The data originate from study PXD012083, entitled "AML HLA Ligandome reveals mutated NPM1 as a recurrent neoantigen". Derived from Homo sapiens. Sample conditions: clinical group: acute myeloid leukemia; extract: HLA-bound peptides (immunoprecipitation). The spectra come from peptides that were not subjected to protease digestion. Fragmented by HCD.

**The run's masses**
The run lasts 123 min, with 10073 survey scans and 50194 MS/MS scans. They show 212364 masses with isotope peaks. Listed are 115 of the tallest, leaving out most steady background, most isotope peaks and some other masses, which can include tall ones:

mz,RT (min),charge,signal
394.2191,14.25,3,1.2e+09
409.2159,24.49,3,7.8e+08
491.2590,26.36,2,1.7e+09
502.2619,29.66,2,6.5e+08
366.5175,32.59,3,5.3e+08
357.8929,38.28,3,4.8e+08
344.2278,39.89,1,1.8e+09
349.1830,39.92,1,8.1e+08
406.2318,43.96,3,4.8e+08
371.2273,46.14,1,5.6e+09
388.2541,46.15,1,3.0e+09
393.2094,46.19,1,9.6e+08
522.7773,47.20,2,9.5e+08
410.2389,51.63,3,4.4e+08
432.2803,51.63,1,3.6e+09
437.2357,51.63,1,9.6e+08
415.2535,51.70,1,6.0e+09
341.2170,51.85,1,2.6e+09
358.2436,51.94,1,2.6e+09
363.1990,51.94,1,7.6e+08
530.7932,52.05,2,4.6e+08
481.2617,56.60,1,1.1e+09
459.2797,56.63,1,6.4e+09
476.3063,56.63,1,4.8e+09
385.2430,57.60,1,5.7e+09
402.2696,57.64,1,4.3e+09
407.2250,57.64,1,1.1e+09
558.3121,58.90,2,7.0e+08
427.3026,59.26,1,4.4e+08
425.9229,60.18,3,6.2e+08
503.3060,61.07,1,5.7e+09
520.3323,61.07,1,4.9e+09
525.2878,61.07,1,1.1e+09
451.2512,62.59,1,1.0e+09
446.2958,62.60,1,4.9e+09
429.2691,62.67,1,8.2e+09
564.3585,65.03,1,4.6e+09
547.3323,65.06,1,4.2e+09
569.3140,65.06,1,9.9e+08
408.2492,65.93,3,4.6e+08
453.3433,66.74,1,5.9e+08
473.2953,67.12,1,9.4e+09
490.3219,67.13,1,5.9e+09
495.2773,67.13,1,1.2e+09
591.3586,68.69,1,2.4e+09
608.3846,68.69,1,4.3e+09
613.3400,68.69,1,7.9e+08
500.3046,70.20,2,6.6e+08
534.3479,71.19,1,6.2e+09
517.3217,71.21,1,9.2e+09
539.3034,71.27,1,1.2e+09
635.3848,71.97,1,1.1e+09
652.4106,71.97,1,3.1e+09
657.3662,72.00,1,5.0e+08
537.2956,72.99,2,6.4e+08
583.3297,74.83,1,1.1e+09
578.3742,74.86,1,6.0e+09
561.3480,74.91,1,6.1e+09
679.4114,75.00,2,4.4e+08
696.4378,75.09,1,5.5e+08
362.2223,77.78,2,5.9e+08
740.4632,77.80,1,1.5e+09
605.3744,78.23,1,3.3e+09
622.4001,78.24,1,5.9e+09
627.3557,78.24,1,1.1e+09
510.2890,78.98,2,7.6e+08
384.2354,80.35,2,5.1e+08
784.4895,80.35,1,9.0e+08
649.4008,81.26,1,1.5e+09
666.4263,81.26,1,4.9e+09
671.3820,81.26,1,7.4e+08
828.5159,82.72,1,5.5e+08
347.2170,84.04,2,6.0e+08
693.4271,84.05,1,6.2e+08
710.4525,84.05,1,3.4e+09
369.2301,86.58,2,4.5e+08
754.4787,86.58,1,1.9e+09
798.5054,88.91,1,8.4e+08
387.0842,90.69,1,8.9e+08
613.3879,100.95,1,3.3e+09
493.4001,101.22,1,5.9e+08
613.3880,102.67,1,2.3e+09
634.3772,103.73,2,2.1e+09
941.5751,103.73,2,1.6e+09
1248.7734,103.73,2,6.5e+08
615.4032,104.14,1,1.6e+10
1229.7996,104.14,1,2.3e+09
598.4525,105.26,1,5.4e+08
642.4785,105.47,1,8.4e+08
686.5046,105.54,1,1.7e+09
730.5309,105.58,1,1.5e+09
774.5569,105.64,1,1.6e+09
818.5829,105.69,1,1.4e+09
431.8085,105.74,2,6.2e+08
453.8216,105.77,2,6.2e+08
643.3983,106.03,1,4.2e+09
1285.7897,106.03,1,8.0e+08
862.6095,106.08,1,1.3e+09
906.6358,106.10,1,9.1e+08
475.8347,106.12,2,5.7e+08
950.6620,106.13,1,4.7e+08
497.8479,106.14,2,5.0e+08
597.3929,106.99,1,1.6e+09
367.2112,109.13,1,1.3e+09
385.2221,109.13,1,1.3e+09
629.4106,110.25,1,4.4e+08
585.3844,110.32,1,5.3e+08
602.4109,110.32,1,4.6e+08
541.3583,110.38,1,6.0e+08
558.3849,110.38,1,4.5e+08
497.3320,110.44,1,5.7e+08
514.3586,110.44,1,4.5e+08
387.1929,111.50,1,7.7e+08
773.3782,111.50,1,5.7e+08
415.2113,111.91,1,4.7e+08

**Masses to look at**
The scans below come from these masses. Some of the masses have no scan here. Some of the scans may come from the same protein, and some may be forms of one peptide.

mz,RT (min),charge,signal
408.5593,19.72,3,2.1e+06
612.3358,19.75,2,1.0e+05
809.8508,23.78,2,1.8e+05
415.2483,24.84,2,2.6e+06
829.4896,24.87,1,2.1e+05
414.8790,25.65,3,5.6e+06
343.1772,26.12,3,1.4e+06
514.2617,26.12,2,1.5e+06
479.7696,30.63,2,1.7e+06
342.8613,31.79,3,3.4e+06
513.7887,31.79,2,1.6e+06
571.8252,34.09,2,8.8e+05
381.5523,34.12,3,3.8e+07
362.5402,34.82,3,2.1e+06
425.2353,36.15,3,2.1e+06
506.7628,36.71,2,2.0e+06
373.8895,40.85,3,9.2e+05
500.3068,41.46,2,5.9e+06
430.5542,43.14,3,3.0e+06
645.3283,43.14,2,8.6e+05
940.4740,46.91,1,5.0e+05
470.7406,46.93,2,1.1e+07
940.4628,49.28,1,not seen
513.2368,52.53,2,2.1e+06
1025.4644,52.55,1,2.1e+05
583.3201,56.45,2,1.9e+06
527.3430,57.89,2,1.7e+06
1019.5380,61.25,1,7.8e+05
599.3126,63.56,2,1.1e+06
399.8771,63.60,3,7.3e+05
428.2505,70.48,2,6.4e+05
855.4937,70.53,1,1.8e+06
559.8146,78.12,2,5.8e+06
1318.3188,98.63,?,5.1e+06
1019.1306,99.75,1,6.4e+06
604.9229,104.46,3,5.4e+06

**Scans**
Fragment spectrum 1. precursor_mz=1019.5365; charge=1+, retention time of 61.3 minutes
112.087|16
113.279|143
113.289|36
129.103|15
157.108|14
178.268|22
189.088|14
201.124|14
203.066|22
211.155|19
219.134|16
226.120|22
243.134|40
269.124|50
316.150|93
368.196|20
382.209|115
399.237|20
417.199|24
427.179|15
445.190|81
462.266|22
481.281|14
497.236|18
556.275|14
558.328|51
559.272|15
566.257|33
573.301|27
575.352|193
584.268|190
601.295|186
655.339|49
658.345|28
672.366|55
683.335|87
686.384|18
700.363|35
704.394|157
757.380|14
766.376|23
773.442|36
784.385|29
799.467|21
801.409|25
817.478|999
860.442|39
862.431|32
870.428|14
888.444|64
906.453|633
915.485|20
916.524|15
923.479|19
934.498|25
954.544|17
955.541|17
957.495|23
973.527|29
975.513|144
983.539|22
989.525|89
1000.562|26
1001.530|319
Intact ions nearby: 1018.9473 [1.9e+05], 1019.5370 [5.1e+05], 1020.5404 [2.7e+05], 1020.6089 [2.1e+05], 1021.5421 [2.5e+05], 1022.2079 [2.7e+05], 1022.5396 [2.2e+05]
Call: SDLERVTSL
ID confidence: 99%
Competing matches: none
From: Homeobox-containing protein 1 (HMBOX1, Q6NT76)
Fragment annotation:
112.087 → imm. R-NH3
189.088 → TS internal
201.124 → y2-H2O
203.066 → b2
219.134 → y2
243.134 → LE internal
316.150 → b3
399.237 → LER internal
417.199 → a4
427.179 → b4-H2O
445.190 → b4
558.328 → y5-NH3
573.301 → a5
575.352 → y5
584.268 → b5-NH3
601.295 → b5
672.366 → a6
683.335 → b6-NH3
686.384 → y6-H2O
700.363 → b6
704.394 → y6
784.385 → b7-NH3
799.467 → y7-H2O
801.409 → b7
817.478 → y7
860.442 → a8
870.428 → b8-H2O
888.444 → b8
915.485 → y8-NH3
1001.530 → prec-H2O

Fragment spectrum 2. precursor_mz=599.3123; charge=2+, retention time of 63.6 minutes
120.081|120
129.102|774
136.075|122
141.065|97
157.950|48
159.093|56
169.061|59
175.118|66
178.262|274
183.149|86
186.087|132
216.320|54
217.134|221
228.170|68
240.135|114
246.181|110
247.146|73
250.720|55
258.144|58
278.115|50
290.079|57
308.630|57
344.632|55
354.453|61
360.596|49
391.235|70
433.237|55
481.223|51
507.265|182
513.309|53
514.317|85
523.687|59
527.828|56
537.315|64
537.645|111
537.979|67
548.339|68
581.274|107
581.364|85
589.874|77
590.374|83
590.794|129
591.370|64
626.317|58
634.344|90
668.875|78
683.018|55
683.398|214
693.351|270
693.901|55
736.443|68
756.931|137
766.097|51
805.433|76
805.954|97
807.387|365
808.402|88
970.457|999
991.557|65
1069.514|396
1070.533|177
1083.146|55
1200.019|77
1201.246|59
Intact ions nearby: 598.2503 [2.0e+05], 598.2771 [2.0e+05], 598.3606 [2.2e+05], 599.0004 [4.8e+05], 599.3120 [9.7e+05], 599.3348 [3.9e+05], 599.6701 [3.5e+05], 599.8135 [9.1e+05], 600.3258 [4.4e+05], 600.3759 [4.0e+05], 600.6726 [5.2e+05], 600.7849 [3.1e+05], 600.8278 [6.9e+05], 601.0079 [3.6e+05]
Call: KVYNWFANR
ID confidence: 99%
Competing matches: none
From: Homeobox-containing protein 1 (HMBOX1, Q6NT76)
Fragment annotation:
120.081 → imm. F
136.075 → imm. Y
159.093 → imm. W
175.118 → y1
228.170 → b2
391.235 → b3
507.265 → y4
590.794 → prec-NH3 2+
693.351 → y5
807.387 → y6
970.457 → y7
1069.514 → y8

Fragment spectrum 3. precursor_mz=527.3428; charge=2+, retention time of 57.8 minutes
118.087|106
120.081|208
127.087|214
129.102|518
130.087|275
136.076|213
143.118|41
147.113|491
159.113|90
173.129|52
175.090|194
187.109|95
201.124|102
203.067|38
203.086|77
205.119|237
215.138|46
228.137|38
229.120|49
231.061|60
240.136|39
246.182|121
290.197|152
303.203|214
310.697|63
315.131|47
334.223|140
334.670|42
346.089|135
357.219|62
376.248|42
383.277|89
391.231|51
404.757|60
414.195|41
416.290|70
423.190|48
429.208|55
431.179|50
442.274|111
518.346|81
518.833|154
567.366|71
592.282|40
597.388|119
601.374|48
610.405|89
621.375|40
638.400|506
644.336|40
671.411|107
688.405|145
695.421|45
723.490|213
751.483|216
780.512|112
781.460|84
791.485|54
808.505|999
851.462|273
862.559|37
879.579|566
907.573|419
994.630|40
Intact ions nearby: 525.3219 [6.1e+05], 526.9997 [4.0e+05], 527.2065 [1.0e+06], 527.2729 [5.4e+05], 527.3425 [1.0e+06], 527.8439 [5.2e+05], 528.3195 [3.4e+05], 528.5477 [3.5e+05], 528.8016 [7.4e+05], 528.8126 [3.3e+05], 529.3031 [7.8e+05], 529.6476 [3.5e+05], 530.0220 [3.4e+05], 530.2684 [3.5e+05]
Call: RLLPSALGVK
ID confidence: 99%
Competing matches: none
From: Chromodomain-helicase-DNA-binding protein 3 (CHD3, Q12873)
Fragment annotation:
129.102 → y1-H2O
130.087 → y1-NH3
147.113 → y1
246.182 → y2
303.203 → y3
310.697 → b6-H2O 2+
376.248 → b7 2+
383.277 → b3
404.757 → b8 2+
416.290 → y4
518.833 → prec-NH3 2+
567.366 → b5
610.405 → a6
621.375 → b6-NH3
638.400 → b6
671.411 → y7
723.490 → a7
751.483 → b7
780.512 → a8
791.485 → b8-NH3
808.505 → b8
879.579 → a9
907.573 → b9

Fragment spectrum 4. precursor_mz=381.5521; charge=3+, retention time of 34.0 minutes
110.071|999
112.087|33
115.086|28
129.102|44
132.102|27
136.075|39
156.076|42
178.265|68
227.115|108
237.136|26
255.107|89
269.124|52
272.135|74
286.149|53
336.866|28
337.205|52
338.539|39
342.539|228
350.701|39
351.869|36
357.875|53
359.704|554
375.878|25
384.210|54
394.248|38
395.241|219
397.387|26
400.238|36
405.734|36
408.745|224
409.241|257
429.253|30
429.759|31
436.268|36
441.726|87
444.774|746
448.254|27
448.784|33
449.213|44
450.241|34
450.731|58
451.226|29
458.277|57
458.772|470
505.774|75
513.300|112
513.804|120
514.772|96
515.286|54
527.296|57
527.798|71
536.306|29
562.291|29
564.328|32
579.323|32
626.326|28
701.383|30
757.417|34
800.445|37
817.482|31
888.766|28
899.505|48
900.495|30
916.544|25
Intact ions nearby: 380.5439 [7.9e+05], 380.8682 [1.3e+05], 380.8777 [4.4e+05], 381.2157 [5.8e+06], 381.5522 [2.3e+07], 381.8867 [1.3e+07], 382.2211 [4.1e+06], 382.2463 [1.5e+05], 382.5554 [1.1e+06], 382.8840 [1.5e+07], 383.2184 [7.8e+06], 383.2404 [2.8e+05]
Call: ERYIRVVHA
ID confidence: 99%
Competing matches: none
From: Opsin-3 (OPN3, Q9H1Y3)
Fragment annotation:
110.071 → imm. H
112.087 → imm. R-NH3
136.075 → imm. Y
227.115 → y2
237.136 → VH internal
269.124 → b2-NH3
286.149 → b2
338.539 → y8 3+
350.701 → b5-H2O 2+
359.704 → b5 2+
375.878 → prec-NH3 3+
400.238 → b6-H2O 2+
409.241 → b6 2+
429.253 → y7 2+
429.759 → y7 2+ M+1
449.213 → b3
458.772 → b7 2+
527.296 → b8 2+
527.798 → b8 2+ M+1
562.291 → b4
564.328 → y5-NH3
701.383 → b5-NH3
800.445 → b6-NH3
817.482 → b6
899.505 → b7-NH3
916.544 → b7

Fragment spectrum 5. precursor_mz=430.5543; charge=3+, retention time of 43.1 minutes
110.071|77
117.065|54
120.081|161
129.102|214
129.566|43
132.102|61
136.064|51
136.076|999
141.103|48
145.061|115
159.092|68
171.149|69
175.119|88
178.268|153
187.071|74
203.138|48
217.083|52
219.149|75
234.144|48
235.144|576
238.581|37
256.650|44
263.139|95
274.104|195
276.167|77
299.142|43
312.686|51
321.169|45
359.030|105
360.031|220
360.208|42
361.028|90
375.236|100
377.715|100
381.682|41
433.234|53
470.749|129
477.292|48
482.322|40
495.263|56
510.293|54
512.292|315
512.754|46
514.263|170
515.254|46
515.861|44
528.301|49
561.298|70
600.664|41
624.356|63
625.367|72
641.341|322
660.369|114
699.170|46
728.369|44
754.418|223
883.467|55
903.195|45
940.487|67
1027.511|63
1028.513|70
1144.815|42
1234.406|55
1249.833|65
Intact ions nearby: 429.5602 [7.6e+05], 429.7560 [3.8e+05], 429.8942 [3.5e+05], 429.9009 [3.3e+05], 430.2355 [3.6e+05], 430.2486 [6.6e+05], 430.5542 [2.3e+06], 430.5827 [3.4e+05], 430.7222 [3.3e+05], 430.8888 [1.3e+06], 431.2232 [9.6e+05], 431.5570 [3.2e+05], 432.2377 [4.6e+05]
Call: YVSGELEHVTR
ID confidence: 99%
Competing matches: none
From: ATP-dependent 6-phosphofructokinase, liver type (PFKL, P17858)
Fragment annotation:
110.071 → imm. H
117.065 → SG-CO internal
136.076 → imm. Y
145.061 → SG internal
175.119 → y1
187.071 → GE internal
235.144 → a2
256.650 → y4 2+
263.139 → b2
274.104 → SGE internal
276.167 → y2
321.169 → y5 2+
375.236 → y3
377.715 → y6 2+
433.234 → y7-H2O 2+
470.749 → y8 2+
495.263 → y4-NH3
512.292 → y4
514.263 → y9 2+
641.341 → y5
754.418 → y6
883.467 → y7
940.487 → y8
1027.511 → y9
1028.513 → y9 M+1

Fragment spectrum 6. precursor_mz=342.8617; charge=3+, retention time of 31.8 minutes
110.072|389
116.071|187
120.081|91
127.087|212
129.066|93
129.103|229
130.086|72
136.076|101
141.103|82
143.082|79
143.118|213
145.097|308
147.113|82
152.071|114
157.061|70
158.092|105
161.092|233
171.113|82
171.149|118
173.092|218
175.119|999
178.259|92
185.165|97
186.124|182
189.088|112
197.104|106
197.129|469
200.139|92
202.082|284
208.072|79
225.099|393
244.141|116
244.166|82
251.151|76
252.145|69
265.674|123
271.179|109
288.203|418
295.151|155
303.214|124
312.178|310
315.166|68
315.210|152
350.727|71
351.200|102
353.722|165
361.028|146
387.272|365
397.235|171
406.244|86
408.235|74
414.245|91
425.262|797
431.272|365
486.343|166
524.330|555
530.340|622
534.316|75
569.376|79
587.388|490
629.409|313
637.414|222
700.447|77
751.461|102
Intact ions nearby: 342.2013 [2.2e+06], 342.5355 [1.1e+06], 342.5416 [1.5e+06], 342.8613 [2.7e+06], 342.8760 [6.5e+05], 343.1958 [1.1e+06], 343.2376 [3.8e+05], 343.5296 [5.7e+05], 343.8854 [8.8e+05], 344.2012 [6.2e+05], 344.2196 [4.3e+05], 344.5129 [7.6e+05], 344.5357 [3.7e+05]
Call: TSSNLVIHR
ID confidence: 85%
Competing matches: other 15%
From: Zinc finger protein 692 (ZNF692, Q9BU19)
Fragment annotation:
110.072 → imm. H
158.092 → y1-NH3
161.092 → a2
175.119 → y1
189.088 → b2
295.151 → y2-NH3
312.178 → y2
315.166 → SNL internal
408.235 → y3-NH3
425.262 → y3
524.330 → y4
637.414 → y5
751.461 → y6

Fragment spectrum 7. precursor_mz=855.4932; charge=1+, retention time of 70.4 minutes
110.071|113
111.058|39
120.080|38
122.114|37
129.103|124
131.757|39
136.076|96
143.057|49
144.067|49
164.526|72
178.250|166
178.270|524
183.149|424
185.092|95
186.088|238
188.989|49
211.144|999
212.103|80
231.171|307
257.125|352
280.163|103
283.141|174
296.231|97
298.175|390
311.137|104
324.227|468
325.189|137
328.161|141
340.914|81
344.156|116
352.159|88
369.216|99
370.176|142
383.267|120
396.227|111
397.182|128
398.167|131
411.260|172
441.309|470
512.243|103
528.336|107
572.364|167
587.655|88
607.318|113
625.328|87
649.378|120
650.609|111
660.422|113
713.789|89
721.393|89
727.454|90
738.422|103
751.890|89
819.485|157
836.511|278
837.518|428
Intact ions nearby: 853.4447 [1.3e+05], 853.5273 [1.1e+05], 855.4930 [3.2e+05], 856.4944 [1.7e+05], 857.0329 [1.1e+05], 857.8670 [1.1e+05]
Call: ANAASPLIV
ID confidence: 99%
Competing matches: none
From: BOS complex subunit NOMO1 (NOMO1, Q15155) (or a close relative)
Fragment annotation:
186.088 → b2
231.171 → y2
257.125 → b3
280.163 → SPL-H2O internal
298.175 → SPL internal
311.137 → b4-NH3
324.227 → PLI internal
328.161 → b4
344.156 → NAAS internal
369.216 → ASPL internal
397.182 → b5-H2O
398.167 → b5-NH3
411.260 → SPLI internal
441.309 → y4
512.243 → b6
528.336 → y5
607.318 → b7-H2O
625.328 → b7
721.393 → b8-NH3
738.422 → b8

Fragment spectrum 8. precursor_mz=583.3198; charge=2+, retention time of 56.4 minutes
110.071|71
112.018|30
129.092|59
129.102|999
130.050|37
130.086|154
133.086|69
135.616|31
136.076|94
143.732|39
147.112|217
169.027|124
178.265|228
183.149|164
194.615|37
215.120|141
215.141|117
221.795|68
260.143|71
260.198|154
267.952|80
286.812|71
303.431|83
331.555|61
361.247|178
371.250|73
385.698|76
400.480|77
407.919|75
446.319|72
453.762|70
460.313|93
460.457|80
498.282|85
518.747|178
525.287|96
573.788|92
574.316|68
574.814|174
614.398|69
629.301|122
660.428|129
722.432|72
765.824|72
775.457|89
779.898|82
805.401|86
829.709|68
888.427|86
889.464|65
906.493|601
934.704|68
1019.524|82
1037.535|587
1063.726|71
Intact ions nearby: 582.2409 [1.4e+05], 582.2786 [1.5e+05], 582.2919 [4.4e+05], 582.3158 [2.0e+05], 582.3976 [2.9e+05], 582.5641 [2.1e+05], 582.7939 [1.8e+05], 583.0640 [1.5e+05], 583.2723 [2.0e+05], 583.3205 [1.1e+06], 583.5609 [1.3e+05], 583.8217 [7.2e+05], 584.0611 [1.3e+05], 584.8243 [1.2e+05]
Call: KMMDVTVTIK
ID confidence: 99%
Competing matches: none
From: BOS complex subunit NOMO1 (NOMO1, Q15155) (or a close relative)
Fragment annotation:
129.102 → y1-H2O
130.086 → y1-NH3
147.112 → y1
215.141 → TI internal
260.143 → b2
260.198 → y2
361.247 → y3
460.313 → y4
574.316 → prec-H2O 2+
574.814 → prec-NH3 2+
660.428 → y6
775.457 → y7
805.401 → b7
888.427 → b8-H2O
889.464 → y8-NH3
906.493 → y8
1019.524 → b9
1037.535 → y9

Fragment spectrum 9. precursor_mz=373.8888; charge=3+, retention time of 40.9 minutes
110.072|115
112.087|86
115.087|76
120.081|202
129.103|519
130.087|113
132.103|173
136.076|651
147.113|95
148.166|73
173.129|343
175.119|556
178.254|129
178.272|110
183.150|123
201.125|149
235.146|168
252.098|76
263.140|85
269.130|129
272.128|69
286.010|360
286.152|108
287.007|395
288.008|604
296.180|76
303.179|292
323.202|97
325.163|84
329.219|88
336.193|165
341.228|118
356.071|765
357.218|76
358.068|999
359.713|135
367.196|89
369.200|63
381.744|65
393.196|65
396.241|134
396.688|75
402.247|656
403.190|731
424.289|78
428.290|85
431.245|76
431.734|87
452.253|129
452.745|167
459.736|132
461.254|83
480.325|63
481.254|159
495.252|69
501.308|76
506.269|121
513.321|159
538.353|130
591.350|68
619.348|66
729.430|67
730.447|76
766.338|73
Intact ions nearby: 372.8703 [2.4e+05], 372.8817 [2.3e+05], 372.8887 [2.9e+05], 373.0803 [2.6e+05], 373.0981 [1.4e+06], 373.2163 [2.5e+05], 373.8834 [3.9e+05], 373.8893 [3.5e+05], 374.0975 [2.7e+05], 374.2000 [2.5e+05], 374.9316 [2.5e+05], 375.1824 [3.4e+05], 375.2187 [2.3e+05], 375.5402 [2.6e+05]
Call: YVKDLVVQR
ID confidence: 99%
Competing matches: none
From: ATP-dependent 6-phosphofructokinase, liver type (PFKL, P17858)
Fragment annotation:
112.087 → imm. R-NH3
136.076 → imm. Y
175.119 → y1
235.146 → a2
263.140 → b2
286.152 → y2-NH3
303.179 → y2
359.713 → b6 2+
402.247 → y3
506.269 → b4
591.350 → a5
619.348 → b5
729.430 → y6

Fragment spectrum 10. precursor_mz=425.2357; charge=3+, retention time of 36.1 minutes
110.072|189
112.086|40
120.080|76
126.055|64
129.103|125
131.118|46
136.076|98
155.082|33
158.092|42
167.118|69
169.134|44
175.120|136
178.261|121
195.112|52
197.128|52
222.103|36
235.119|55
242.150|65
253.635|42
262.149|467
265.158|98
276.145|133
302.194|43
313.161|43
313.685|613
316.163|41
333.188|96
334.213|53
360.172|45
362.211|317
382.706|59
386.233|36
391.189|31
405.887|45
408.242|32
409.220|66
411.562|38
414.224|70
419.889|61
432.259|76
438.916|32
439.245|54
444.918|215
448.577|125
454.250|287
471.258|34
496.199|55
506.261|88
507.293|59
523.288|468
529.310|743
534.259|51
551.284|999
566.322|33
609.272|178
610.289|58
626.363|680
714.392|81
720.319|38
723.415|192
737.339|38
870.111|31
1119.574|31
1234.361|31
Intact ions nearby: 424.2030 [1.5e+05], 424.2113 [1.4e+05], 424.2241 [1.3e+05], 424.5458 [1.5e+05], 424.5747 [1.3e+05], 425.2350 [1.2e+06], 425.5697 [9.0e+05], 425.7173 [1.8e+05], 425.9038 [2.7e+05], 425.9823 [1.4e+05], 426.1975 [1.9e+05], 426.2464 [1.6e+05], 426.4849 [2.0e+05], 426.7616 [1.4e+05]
Call: RAWHPPPVSAR
ID confidence: 99%
Competing matches: none
From: Megakaryocyte-associated tyrosine-protein kinase (MATK, P42679)
Fragment annotation:
110.072 → imm. H
112.086 → imm. R-NH3
158.092 → y1-NH3
167.118 → PP-CO internal
169.134 → PV-CO internal
175.120 → y1
195.112 → PP internal
197.128 → PV internal
235.119 → HP internal
265.158 → y5 2+
276.145 → b4 2+
313.685 → y6 2+
316.163 → y3-NH3
333.188 → y3
362.211 → y7 2+
386.233 → a3
414.224 → b3
432.259 → y4
471.258 → b8 2+
506.261 → b9-NH3 2+
523.288 → a4
529.310 → y5
534.259 → b4-NH3
551.284 → b4
626.363 → y6
723.415 → y7

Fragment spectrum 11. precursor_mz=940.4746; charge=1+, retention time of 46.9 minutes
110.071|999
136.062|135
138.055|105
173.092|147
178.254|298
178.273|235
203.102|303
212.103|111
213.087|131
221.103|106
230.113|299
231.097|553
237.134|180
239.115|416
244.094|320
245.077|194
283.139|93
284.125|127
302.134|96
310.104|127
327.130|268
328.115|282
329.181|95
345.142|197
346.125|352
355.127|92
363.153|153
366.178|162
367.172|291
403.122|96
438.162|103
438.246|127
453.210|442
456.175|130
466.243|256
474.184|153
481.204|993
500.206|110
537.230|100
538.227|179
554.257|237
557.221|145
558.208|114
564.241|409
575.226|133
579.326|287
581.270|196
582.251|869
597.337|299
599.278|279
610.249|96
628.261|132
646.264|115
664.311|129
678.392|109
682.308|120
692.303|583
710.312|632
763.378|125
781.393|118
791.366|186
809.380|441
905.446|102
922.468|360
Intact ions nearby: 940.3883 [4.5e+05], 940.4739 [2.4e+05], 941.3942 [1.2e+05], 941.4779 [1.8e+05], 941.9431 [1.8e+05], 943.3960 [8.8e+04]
Call: DEVHTQVL
ID confidence: 99%
Competing matches: none
From: Serpin B8 (SERPINB8, P50452)
Fragment annotation:
110.071 → imm. H
212.103 → TQ-H2O internal
221.103 → HT-H2O internal
230.113 → TQ internal
237.134 → VH internal
239.115 → HT internal
245.077 → b2
329.181 → TQV internal
366.178 → EVH internal
367.172 → HTQ internal
453.210 → a4
466.243 → VHTQ internal
481.204 → b4
554.257 → a5
564.241 → b5-H2O
579.326 → y5-H2O
582.251 → b5
597.337 → y5
678.392 → y6-H2O
692.303 → b6-H2O
710.312 → b6
791.366 → b7-H2O
809.380 → b7
922.468 → prec-H2O

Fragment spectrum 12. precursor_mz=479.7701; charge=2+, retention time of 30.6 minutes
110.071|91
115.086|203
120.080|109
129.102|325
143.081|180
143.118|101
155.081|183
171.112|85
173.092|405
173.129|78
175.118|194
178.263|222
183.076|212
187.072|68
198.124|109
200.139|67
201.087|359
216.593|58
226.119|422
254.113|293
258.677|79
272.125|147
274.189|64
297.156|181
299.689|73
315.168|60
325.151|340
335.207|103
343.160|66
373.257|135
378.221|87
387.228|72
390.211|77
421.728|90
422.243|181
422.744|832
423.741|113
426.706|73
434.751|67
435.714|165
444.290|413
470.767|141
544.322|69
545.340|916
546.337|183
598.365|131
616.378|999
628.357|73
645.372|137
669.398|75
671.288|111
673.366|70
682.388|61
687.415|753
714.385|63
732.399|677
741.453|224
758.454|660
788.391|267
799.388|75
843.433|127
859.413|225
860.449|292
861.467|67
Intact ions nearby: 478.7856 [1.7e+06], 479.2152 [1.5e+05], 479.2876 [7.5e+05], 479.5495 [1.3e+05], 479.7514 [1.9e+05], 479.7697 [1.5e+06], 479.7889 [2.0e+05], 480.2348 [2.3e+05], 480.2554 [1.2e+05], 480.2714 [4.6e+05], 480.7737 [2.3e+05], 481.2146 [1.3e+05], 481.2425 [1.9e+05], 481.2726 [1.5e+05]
Call: EAAAATAVVR
ID confidence: 99%
Competing matches: none
From: Serpin B8 (SERPINB8, P50452)
Fragment annotation:
115.086 → AA-CO internal
143.081 → AA internal
143.118 → AV-CO internal
171.112 → AV internal
173.092 → a2
175.118 → y1
183.076 → b2-H2O
201.087 → b2
254.113 → b3-H2O
272.125 → b3
274.189 → y2
299.689 → y6-H2O 2+
315.168 → a4
325.151 → b4-H2O
335.207 → y7-H2O 2+
343.160 → b4
373.257 → y3
444.290 → y4
470.767 → prec-H2O 2+
545.340 → y5
598.365 → y6-H2O
616.378 → y6
669.398 → y7-H2O
687.415 → y7
758.454 → y8

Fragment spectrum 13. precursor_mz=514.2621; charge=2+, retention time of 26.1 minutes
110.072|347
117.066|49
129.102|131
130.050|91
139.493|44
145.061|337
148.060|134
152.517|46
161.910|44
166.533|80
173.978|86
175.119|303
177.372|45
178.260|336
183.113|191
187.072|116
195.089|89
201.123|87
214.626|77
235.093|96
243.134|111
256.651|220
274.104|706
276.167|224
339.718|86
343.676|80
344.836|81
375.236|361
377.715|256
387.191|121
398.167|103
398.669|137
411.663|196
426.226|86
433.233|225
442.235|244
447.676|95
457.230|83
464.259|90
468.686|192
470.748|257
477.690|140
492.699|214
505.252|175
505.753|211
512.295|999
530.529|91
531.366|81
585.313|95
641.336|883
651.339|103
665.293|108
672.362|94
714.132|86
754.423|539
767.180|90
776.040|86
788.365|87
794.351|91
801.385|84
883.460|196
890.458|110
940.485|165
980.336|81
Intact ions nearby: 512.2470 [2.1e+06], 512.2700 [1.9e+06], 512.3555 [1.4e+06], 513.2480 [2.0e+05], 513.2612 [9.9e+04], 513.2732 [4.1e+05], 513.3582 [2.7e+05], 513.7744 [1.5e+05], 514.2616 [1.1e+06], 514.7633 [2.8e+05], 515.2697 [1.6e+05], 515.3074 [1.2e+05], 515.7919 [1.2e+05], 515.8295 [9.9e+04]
Relative to scan 5, the neutral mass is about 262.13 Da lighter. Recurring here: scan 5's y4, y4 2+, y5, y6, y6 2+, y7, y8 and y8 2+.
Call: SGELEHVTR
ID confidence: 99%
Competing matches: none
From: ATP-dependent 6-phosphofructokinase, liver type (PFKL, P17858)
Fragment annotation:
110.072 → imm. H
117.066 → a2
145.061 → b2
175.119 → y1
183.113 → VT-H2O internal
187.072 → GE internal
201.123 → VT internal
243.134 → EL internal
256.651 → y4 2+
274.104 → b3
276.167 → y2
375.236 → y3
377.715 → y6 2+
387.191 → b4
433.233 → y7-H2O 2+
442.235 → y7 2+
470.748 → y8 2+
505.252 → prec-H2O 2+
505.753 → prec-NH3 2+
512.295 → y4
641.336 → y5
754.423 → y6
883.460 → y7
940.485 → y8

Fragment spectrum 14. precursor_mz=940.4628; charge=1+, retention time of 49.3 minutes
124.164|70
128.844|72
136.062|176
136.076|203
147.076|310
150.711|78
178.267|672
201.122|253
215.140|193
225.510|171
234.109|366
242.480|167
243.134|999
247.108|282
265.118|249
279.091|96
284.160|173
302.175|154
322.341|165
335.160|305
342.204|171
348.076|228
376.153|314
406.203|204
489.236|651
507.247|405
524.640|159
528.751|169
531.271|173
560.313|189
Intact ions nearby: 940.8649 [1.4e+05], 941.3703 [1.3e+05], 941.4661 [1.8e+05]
Call: LEYTVTSQ
ID confidence: 99%
Competing matches: none
From: BOS complex subunit NOMO1 (NOMO1, Q15155) (or a close relative)
Fragment annotation:
136.076 → imm. Y
147.076 → y1
201.122 → TV internal
215.140 → a2
234.109 → y2
243.134 → b2
247.108 → YT-H2O internal
265.118 → YT internal
335.160 → y3
406.203 → b3
489.236 → b4-H2O
507.247 → b4

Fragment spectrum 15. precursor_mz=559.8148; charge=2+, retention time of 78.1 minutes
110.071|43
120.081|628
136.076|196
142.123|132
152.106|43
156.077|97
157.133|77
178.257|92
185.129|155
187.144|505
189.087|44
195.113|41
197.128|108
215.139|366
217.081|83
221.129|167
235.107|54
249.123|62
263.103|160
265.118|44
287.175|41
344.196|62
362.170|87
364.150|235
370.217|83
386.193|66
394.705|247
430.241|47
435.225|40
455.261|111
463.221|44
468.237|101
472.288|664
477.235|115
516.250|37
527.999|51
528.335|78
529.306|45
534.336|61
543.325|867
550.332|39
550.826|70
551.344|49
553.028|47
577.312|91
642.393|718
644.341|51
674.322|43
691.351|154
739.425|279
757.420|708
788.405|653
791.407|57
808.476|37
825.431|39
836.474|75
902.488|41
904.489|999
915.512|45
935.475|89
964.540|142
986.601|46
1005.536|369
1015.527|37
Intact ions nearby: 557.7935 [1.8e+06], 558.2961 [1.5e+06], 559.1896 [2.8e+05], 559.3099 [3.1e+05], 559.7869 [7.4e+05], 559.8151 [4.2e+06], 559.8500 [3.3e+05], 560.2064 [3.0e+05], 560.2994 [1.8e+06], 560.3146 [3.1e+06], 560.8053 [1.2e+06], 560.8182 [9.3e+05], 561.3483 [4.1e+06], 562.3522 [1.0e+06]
Call: ITFDVAPSRL
ID confidence: 99%
Competing matches: none
From: BOS complex subunit NOMO1 (NOMO1, Q15155) (or a close relative)
Fragment annotation:
120.081 → imm. F
187.144 → a2
197.128 → b2-H2O
215.139 → b2
221.129 → TF-CO internal
235.107 → FD-CO internal
249.123 → TF internal
263.103 → FD internal
344.196 → b3-H2O
362.170 → FDV internal
364.150 → TFD internal
455.261 → y4-NH3
463.221 → TFDV internal
472.288 → y4
477.235 → b4
543.325 → y5
642.393 → y6
757.420 → y7
904.489 → y8
1005.536 → y9
Likely also present: LAFPNGPFTR/2 at m/z 560.30, with b2 185.129, y5 577.312, y6 691.351, y7 788.405, y8 935.475

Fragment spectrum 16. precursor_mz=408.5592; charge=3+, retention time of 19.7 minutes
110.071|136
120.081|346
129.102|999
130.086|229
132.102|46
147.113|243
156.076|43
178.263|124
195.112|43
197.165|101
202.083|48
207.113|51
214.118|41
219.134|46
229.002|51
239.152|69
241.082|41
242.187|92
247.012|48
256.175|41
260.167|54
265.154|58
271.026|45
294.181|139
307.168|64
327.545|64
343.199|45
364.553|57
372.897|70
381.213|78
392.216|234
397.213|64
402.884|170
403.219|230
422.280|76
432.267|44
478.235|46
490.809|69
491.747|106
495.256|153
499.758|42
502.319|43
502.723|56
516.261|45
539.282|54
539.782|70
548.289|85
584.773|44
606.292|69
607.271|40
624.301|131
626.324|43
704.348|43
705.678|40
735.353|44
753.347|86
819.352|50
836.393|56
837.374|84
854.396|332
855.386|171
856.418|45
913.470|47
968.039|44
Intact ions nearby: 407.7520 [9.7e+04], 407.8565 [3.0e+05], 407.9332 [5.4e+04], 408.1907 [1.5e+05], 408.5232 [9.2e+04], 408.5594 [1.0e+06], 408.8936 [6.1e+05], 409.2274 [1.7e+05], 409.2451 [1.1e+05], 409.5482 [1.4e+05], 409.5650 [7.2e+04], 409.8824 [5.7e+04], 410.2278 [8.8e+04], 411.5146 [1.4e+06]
Call: KLKTEENSFK
ID confidence: 99%
Competing matches: none
From: Kinetochore protein Nuf2 (NUF2, Q9BZD4)
Fragment annotation:
120.081 → imm. F
129.102 → y1-H2O
130.086 → y1-NH3
147.113 → y1
202.083 → NS internal
242.187 → b2
294.181 → y2
381.213 → y3
402.884 → prec-NH3 3+
403.219 → prec-NH3 3+ M+1
478.235 → y4-NH3
491.747 → y8 2+
495.256 → y4
539.282 → b9 2+
539.782 → y9-NH3 2+
548.289 → y9 2+
606.292 → y5-H2O
607.271 → y5-NH3
624.301 → y5
753.347 → y6
837.374 → y7-NH3
854.396 → y7
913.470 → b8-NH3

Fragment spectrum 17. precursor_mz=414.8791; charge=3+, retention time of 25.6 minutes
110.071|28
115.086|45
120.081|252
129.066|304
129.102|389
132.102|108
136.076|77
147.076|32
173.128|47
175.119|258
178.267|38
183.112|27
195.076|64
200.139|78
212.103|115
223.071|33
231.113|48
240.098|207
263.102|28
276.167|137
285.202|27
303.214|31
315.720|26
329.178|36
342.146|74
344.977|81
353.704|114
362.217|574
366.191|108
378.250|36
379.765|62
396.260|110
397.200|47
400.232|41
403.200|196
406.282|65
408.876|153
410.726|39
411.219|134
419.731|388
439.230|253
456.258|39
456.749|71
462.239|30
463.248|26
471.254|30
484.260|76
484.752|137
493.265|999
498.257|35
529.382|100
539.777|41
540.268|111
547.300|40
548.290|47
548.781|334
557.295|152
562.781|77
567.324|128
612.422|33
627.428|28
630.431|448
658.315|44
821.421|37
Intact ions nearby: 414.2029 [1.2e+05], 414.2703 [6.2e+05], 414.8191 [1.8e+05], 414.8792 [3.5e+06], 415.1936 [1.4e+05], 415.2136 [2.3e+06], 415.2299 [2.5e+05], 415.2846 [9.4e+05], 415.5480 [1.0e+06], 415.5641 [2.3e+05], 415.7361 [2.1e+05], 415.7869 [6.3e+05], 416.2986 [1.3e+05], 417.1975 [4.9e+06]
Call: EQFDRKYTR
ID confidence: 99%
Competing matches: none
From: Serpin B8 (SERPINB8, P50452)
Fragment annotation:
120.081 → imm. F
136.076 → imm. Y
175.119 → y1
240.098 → b2-H2O
263.102 → FD internal
276.167 → y2
285.202 → RK internal
329.178 → y7 3+
353.704 → y5-NH3 2+
362.217 → y5 2+
400.232 → DRK internal
408.876 → prec-H2O 3+
410.726 → y6-H2O 2+
411.219 → y6-NH3 2+
419.731 → y6 2+
439.230 → y3
484.260 → y7-H2O 2+
484.752 → y7-NH3 2+
493.265 → y7 2+
547.300 → FDRK internal
548.290 → y8-H2O 2+
548.781 → y8-NH3 2+
557.295 → y8 2+
567.324 → y4
821.421 → y6-NH3

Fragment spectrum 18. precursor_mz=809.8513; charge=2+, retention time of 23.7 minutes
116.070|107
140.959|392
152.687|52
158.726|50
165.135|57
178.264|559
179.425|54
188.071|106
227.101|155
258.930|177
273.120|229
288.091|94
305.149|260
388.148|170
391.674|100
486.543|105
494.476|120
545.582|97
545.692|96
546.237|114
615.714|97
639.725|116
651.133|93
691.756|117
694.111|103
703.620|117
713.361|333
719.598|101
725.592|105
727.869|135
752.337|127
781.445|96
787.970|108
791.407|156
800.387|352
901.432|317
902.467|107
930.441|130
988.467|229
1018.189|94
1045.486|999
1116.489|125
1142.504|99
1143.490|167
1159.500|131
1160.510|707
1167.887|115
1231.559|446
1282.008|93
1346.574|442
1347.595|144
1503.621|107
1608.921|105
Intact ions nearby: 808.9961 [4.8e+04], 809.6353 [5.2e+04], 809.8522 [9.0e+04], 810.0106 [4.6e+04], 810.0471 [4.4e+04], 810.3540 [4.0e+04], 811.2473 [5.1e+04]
Call: SGQDADGSTSPRSQEP
ID confidence: 99%
Competing matches: none
From: Megakaryocyte-associated tyrosine-protein kinase (MATK, P42679)
Fragment annotation:
116.070 → y1
227.101 → y2-H2O
273.120 → b3
388.148 → b4
713.361 → y6
800.387 → y7
901.432 → y8
988.467 → y9
1045.486 → y10
1142.504 → y11-H2O
1143.490 → y11-NH3
1159.500 → b12
1160.510 → y11
1231.559 → y12
1346.574 → y13
1503.621 → b15

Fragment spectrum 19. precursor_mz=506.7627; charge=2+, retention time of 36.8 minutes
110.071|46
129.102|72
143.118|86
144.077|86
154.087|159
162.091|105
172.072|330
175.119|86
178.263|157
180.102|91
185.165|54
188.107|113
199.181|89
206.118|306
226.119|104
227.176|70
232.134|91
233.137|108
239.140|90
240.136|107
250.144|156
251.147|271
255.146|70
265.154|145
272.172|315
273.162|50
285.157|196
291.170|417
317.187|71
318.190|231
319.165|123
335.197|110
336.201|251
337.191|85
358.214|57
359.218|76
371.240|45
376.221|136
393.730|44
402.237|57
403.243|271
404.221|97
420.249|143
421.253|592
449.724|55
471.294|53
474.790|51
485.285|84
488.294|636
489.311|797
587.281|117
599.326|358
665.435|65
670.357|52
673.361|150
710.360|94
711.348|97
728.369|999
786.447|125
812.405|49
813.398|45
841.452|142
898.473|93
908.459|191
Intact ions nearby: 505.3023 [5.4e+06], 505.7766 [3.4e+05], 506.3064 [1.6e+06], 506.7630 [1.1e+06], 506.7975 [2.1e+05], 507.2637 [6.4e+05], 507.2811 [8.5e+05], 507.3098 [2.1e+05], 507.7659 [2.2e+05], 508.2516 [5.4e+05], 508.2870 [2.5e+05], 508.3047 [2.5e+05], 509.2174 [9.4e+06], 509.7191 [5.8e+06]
Call: NGIENNVPR
ID confidence: 99%
Competing matches: none
From: Embigin (EMB, Q6PCB8)
Fragment annotation:
144.077 → a2
172.072 → b2
175.119 → y1
255.146 → y2-NH3
272.172 → y2
285.157 → b3
371.240 → y3
485.285 → y4
599.326 → y5
710.360 → y6-H2O
711.348 → y6-NH3
728.369 → y6
841.452 → y7
898.473 → y8

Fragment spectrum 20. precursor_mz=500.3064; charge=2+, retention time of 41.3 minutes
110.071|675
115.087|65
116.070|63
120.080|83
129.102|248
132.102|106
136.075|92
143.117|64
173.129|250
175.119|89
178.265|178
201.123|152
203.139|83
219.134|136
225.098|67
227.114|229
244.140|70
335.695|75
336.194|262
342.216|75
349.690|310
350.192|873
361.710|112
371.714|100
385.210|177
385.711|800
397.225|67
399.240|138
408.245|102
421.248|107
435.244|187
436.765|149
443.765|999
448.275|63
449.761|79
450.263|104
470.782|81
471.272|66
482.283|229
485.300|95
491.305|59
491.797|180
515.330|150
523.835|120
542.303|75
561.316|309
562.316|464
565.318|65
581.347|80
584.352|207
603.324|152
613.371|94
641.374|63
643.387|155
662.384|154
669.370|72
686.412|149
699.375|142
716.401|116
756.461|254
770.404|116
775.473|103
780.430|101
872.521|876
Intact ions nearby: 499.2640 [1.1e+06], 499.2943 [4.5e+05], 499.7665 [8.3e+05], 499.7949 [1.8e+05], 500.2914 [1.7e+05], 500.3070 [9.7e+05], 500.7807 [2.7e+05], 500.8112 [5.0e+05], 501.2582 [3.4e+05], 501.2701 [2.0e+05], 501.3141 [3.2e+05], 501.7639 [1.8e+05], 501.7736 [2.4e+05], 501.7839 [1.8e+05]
Call: SRLQGVRAL
ID confidence: 90%
Competing matches: none
From: BOS complex subunit NOMO1 (NOMO1, Q15155)
Fragment annotation:
132.102 → y1
203.139 → y2
227.114 → b2-NH3
244.140 → b2
342.216 → y3-NH3
399.240 → b7 2+
448.275 → y8-NH3 2+
491.305 → prec-H2O 2+
491.797 → prec-NH3 2+
515.330 → y5
542.303 → b5
641.374 → b6
643.387 → y6

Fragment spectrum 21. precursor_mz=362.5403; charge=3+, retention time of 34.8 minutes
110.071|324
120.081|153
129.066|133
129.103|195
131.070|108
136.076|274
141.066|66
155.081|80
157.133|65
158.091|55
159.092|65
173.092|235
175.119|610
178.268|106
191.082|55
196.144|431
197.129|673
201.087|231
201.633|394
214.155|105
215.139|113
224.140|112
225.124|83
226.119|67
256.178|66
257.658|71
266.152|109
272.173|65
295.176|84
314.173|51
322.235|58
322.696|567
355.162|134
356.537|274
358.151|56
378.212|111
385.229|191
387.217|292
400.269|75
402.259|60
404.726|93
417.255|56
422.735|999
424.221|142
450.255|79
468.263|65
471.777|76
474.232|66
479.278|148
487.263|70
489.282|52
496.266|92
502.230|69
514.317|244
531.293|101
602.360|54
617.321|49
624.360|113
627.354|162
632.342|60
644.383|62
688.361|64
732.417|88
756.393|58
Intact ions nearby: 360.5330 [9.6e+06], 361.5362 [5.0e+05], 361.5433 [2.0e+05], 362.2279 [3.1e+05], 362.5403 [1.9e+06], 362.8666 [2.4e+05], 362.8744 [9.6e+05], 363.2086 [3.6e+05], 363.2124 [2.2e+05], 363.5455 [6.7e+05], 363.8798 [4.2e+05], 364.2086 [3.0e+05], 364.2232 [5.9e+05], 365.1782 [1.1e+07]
Call: QLAEIEARR
ID confidence: 99%
Competing matches: none
From: BOS complex subunit NOMO1 (NOMO1, Q15155) (or a close relative)
Fragment annotation:
158.091 → y1-NH3
173.092 → AE-CO internal
175.119 → y1
201.087 → AE internal
201.633 → y3 2+
214.155 → a2
224.140 → b2-H2O
225.124 → b2-NH3
266.152 → y4 2+
295.176 → b3-H2O
314.173 → LAE internal
322.696 → y5 2+
356.537 → prec-H2O 3+
378.212 → y6-H2O 2+
385.229 → y3-NH3
387.217 → y6 2+
402.259 → y3
422.735 → y7 2+
424.221 → b4-H2O
479.278 → y8 2+
627.354 → y5-NH3
644.383 → y5
756.393 → y6-NH3

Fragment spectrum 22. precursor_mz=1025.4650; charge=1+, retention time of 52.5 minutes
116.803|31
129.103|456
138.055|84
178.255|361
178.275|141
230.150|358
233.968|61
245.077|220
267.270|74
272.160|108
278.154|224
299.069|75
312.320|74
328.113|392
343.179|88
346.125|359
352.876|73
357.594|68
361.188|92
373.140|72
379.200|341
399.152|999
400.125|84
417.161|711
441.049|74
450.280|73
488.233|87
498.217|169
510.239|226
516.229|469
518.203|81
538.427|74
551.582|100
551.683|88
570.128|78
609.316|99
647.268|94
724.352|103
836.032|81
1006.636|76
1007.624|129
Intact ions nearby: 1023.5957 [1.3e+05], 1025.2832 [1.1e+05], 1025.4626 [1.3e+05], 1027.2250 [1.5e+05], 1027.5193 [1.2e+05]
Call: DETAVMTKM
ID confidence: 99%
Competing matches: none
From: Megakaryocyte-associated tyrosine-protein kinase (MATK, P42679)
Fragment annotation:
230.150 → TK internal
245.077 → b2
272.160 → TAV internal
278.154 → y2
346.125 → b3
361.188 → y3-H2O
379.200 → y3
399.152 → b4-H2O
417.161 → b4
488.233 → a5
498.217 → b5-H2O
510.239 → y4
516.229 → b5
609.316 → y5
647.268 → b6

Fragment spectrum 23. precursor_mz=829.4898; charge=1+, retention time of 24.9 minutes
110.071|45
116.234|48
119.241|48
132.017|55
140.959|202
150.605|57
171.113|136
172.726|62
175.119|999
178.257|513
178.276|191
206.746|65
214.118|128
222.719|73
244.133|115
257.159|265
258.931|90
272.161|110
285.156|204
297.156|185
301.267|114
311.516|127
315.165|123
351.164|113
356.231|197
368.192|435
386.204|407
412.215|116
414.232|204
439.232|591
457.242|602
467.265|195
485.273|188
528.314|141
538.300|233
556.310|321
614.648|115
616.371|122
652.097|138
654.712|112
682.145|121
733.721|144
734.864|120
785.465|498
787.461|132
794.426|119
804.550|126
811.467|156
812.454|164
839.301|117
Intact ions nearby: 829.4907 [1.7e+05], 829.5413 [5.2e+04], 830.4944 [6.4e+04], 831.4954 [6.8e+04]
Relative to scan 12, this peptide measures about 129.04 Da lighter. Recurring here: that scan's y1 and y6. Moved by the same mass: that scan's b4 to 214.118 (b3 here).
Call: AAAATAVVR
ID confidence: 99%
Competing matches: none
From: Serpin B8 (SERPINB8, P50452)
Fragment annotation:
171.113 → AV internal
175.119 → y1
214.118 → b3
257.159 → a4
272.161 → TAV internal
285.156 → b4
315.165 → AAAT internal
368.192 → b5-H2O
386.204 → b5
439.232 → b6-H2O
457.242 → b6
528.314 → y5-NH3
538.300 → b7-H2O
556.310 → b7
616.371 → y6
811.467 → prec-H2O
812.454 → prec-NH3

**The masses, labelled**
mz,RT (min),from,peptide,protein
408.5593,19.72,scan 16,KLKTEENSFK,NUF2
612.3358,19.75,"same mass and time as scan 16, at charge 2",KLKTEENSFK,NUF2
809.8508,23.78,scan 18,SGQDADGSTSPRSQEP,MATK
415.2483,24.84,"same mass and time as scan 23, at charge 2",AAAATAVVR,SERPINB8
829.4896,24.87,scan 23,AAAATAVVR,SERPINB8
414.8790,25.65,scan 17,EQFDRKYTR,SERPINB8
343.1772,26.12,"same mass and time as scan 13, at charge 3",SGELEHVTR,PFKL
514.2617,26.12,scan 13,SGELEHVTR,PFKL
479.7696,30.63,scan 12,EAAAATAVVR,SERPINB8
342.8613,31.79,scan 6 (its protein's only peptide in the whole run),TSSNLVIHR,ZNF692 (rests on one peptide)
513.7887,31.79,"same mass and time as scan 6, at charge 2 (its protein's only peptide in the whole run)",TSSNLVIHR,ZNF692 (rests on one peptide)
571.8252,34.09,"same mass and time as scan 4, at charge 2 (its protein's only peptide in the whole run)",ERYIRVVHA,OPN3 (rests on one peptide)
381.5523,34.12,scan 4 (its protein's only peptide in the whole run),ERYIRVVHA,OPN3 (rests on one peptide)
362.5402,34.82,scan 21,QLAEIEARR,NOMO1 (or a close relative)
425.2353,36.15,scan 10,RAWHPPPVSAR,MATK
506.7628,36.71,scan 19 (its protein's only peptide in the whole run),NGIENNVPR,EMB (rests on one peptide)
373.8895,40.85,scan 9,YVKDLVVQR,PFKL
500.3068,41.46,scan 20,SRLQGVRAL,NOMO1
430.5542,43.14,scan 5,YVSGELEHVTR,PFKL
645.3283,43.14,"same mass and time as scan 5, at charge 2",YVSGELEHVTR,PFKL
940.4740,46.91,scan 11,DEVHTQVL,SERPINB8
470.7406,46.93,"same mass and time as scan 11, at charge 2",DEVHTQVL,SERPINB8
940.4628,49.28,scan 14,LEYTVTSQ,NOMO1 (or a close relative)
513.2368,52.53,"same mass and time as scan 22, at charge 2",DETAVMTKM,MATK
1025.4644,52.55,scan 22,DETAVMTKM,MATK
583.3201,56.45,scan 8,KMMDVTVTIK,NOMO1 (or a close relative)
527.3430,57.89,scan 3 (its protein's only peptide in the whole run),RLLPSALGVK,CHD3 (rests on one peptide)
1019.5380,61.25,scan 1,SDLERVTSL,HMBOX1
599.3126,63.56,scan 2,KVYNWFANR,HMBOX1
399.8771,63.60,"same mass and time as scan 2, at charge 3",KVYNWFANR,HMBOX1
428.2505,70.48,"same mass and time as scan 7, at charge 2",ANAASPLIV,NOMO1 (or a close relative)
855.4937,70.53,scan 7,ANAASPLIV,NOMO1 (or a close relative)
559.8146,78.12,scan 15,ITFDVAPSRL,NOMO1 (or a close relative)
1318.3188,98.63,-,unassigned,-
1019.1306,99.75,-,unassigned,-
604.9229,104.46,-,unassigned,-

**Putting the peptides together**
- Scans 1 and 2: 2 peptides of Homeobox-containing protein 1 (HMBOX1, Q6NT76). These scans cover residues 316-333 of its 420 residues.
- Scans 5, 9 and 13: 3 peptides of ATP-dependent 6-phosphofructokinase, liver type (PFKL, P17858). These scans cover residues 278-286 and 761-771 of its 780 residues.
- Scans 7, 8, 14, 15, 20 and 21: 6 peptides of BOS complex subunit NOMO1 (NOMO1, Q15155). These scans cover residues 206-214, 300-309, 676-685, 710-718, 847-854 and 1189-1197 of its 1222 residues. 5 of the peptides could also come from a close relative.
- Scans 10, 18 and 22: 3 peptides of Megakaryocyte-associated tyrosine-protein kinase (MATK, P42679). These scans cover residues 31-41, 275-283 and 492-507 of its 507 residues.
- Scans 11, 12, 17 and 23: 4 peptides of Serpin B8 (SERPINB8, P50452). These scans cover residues 173-181, 209-216 and 327-336 of its 374 residues.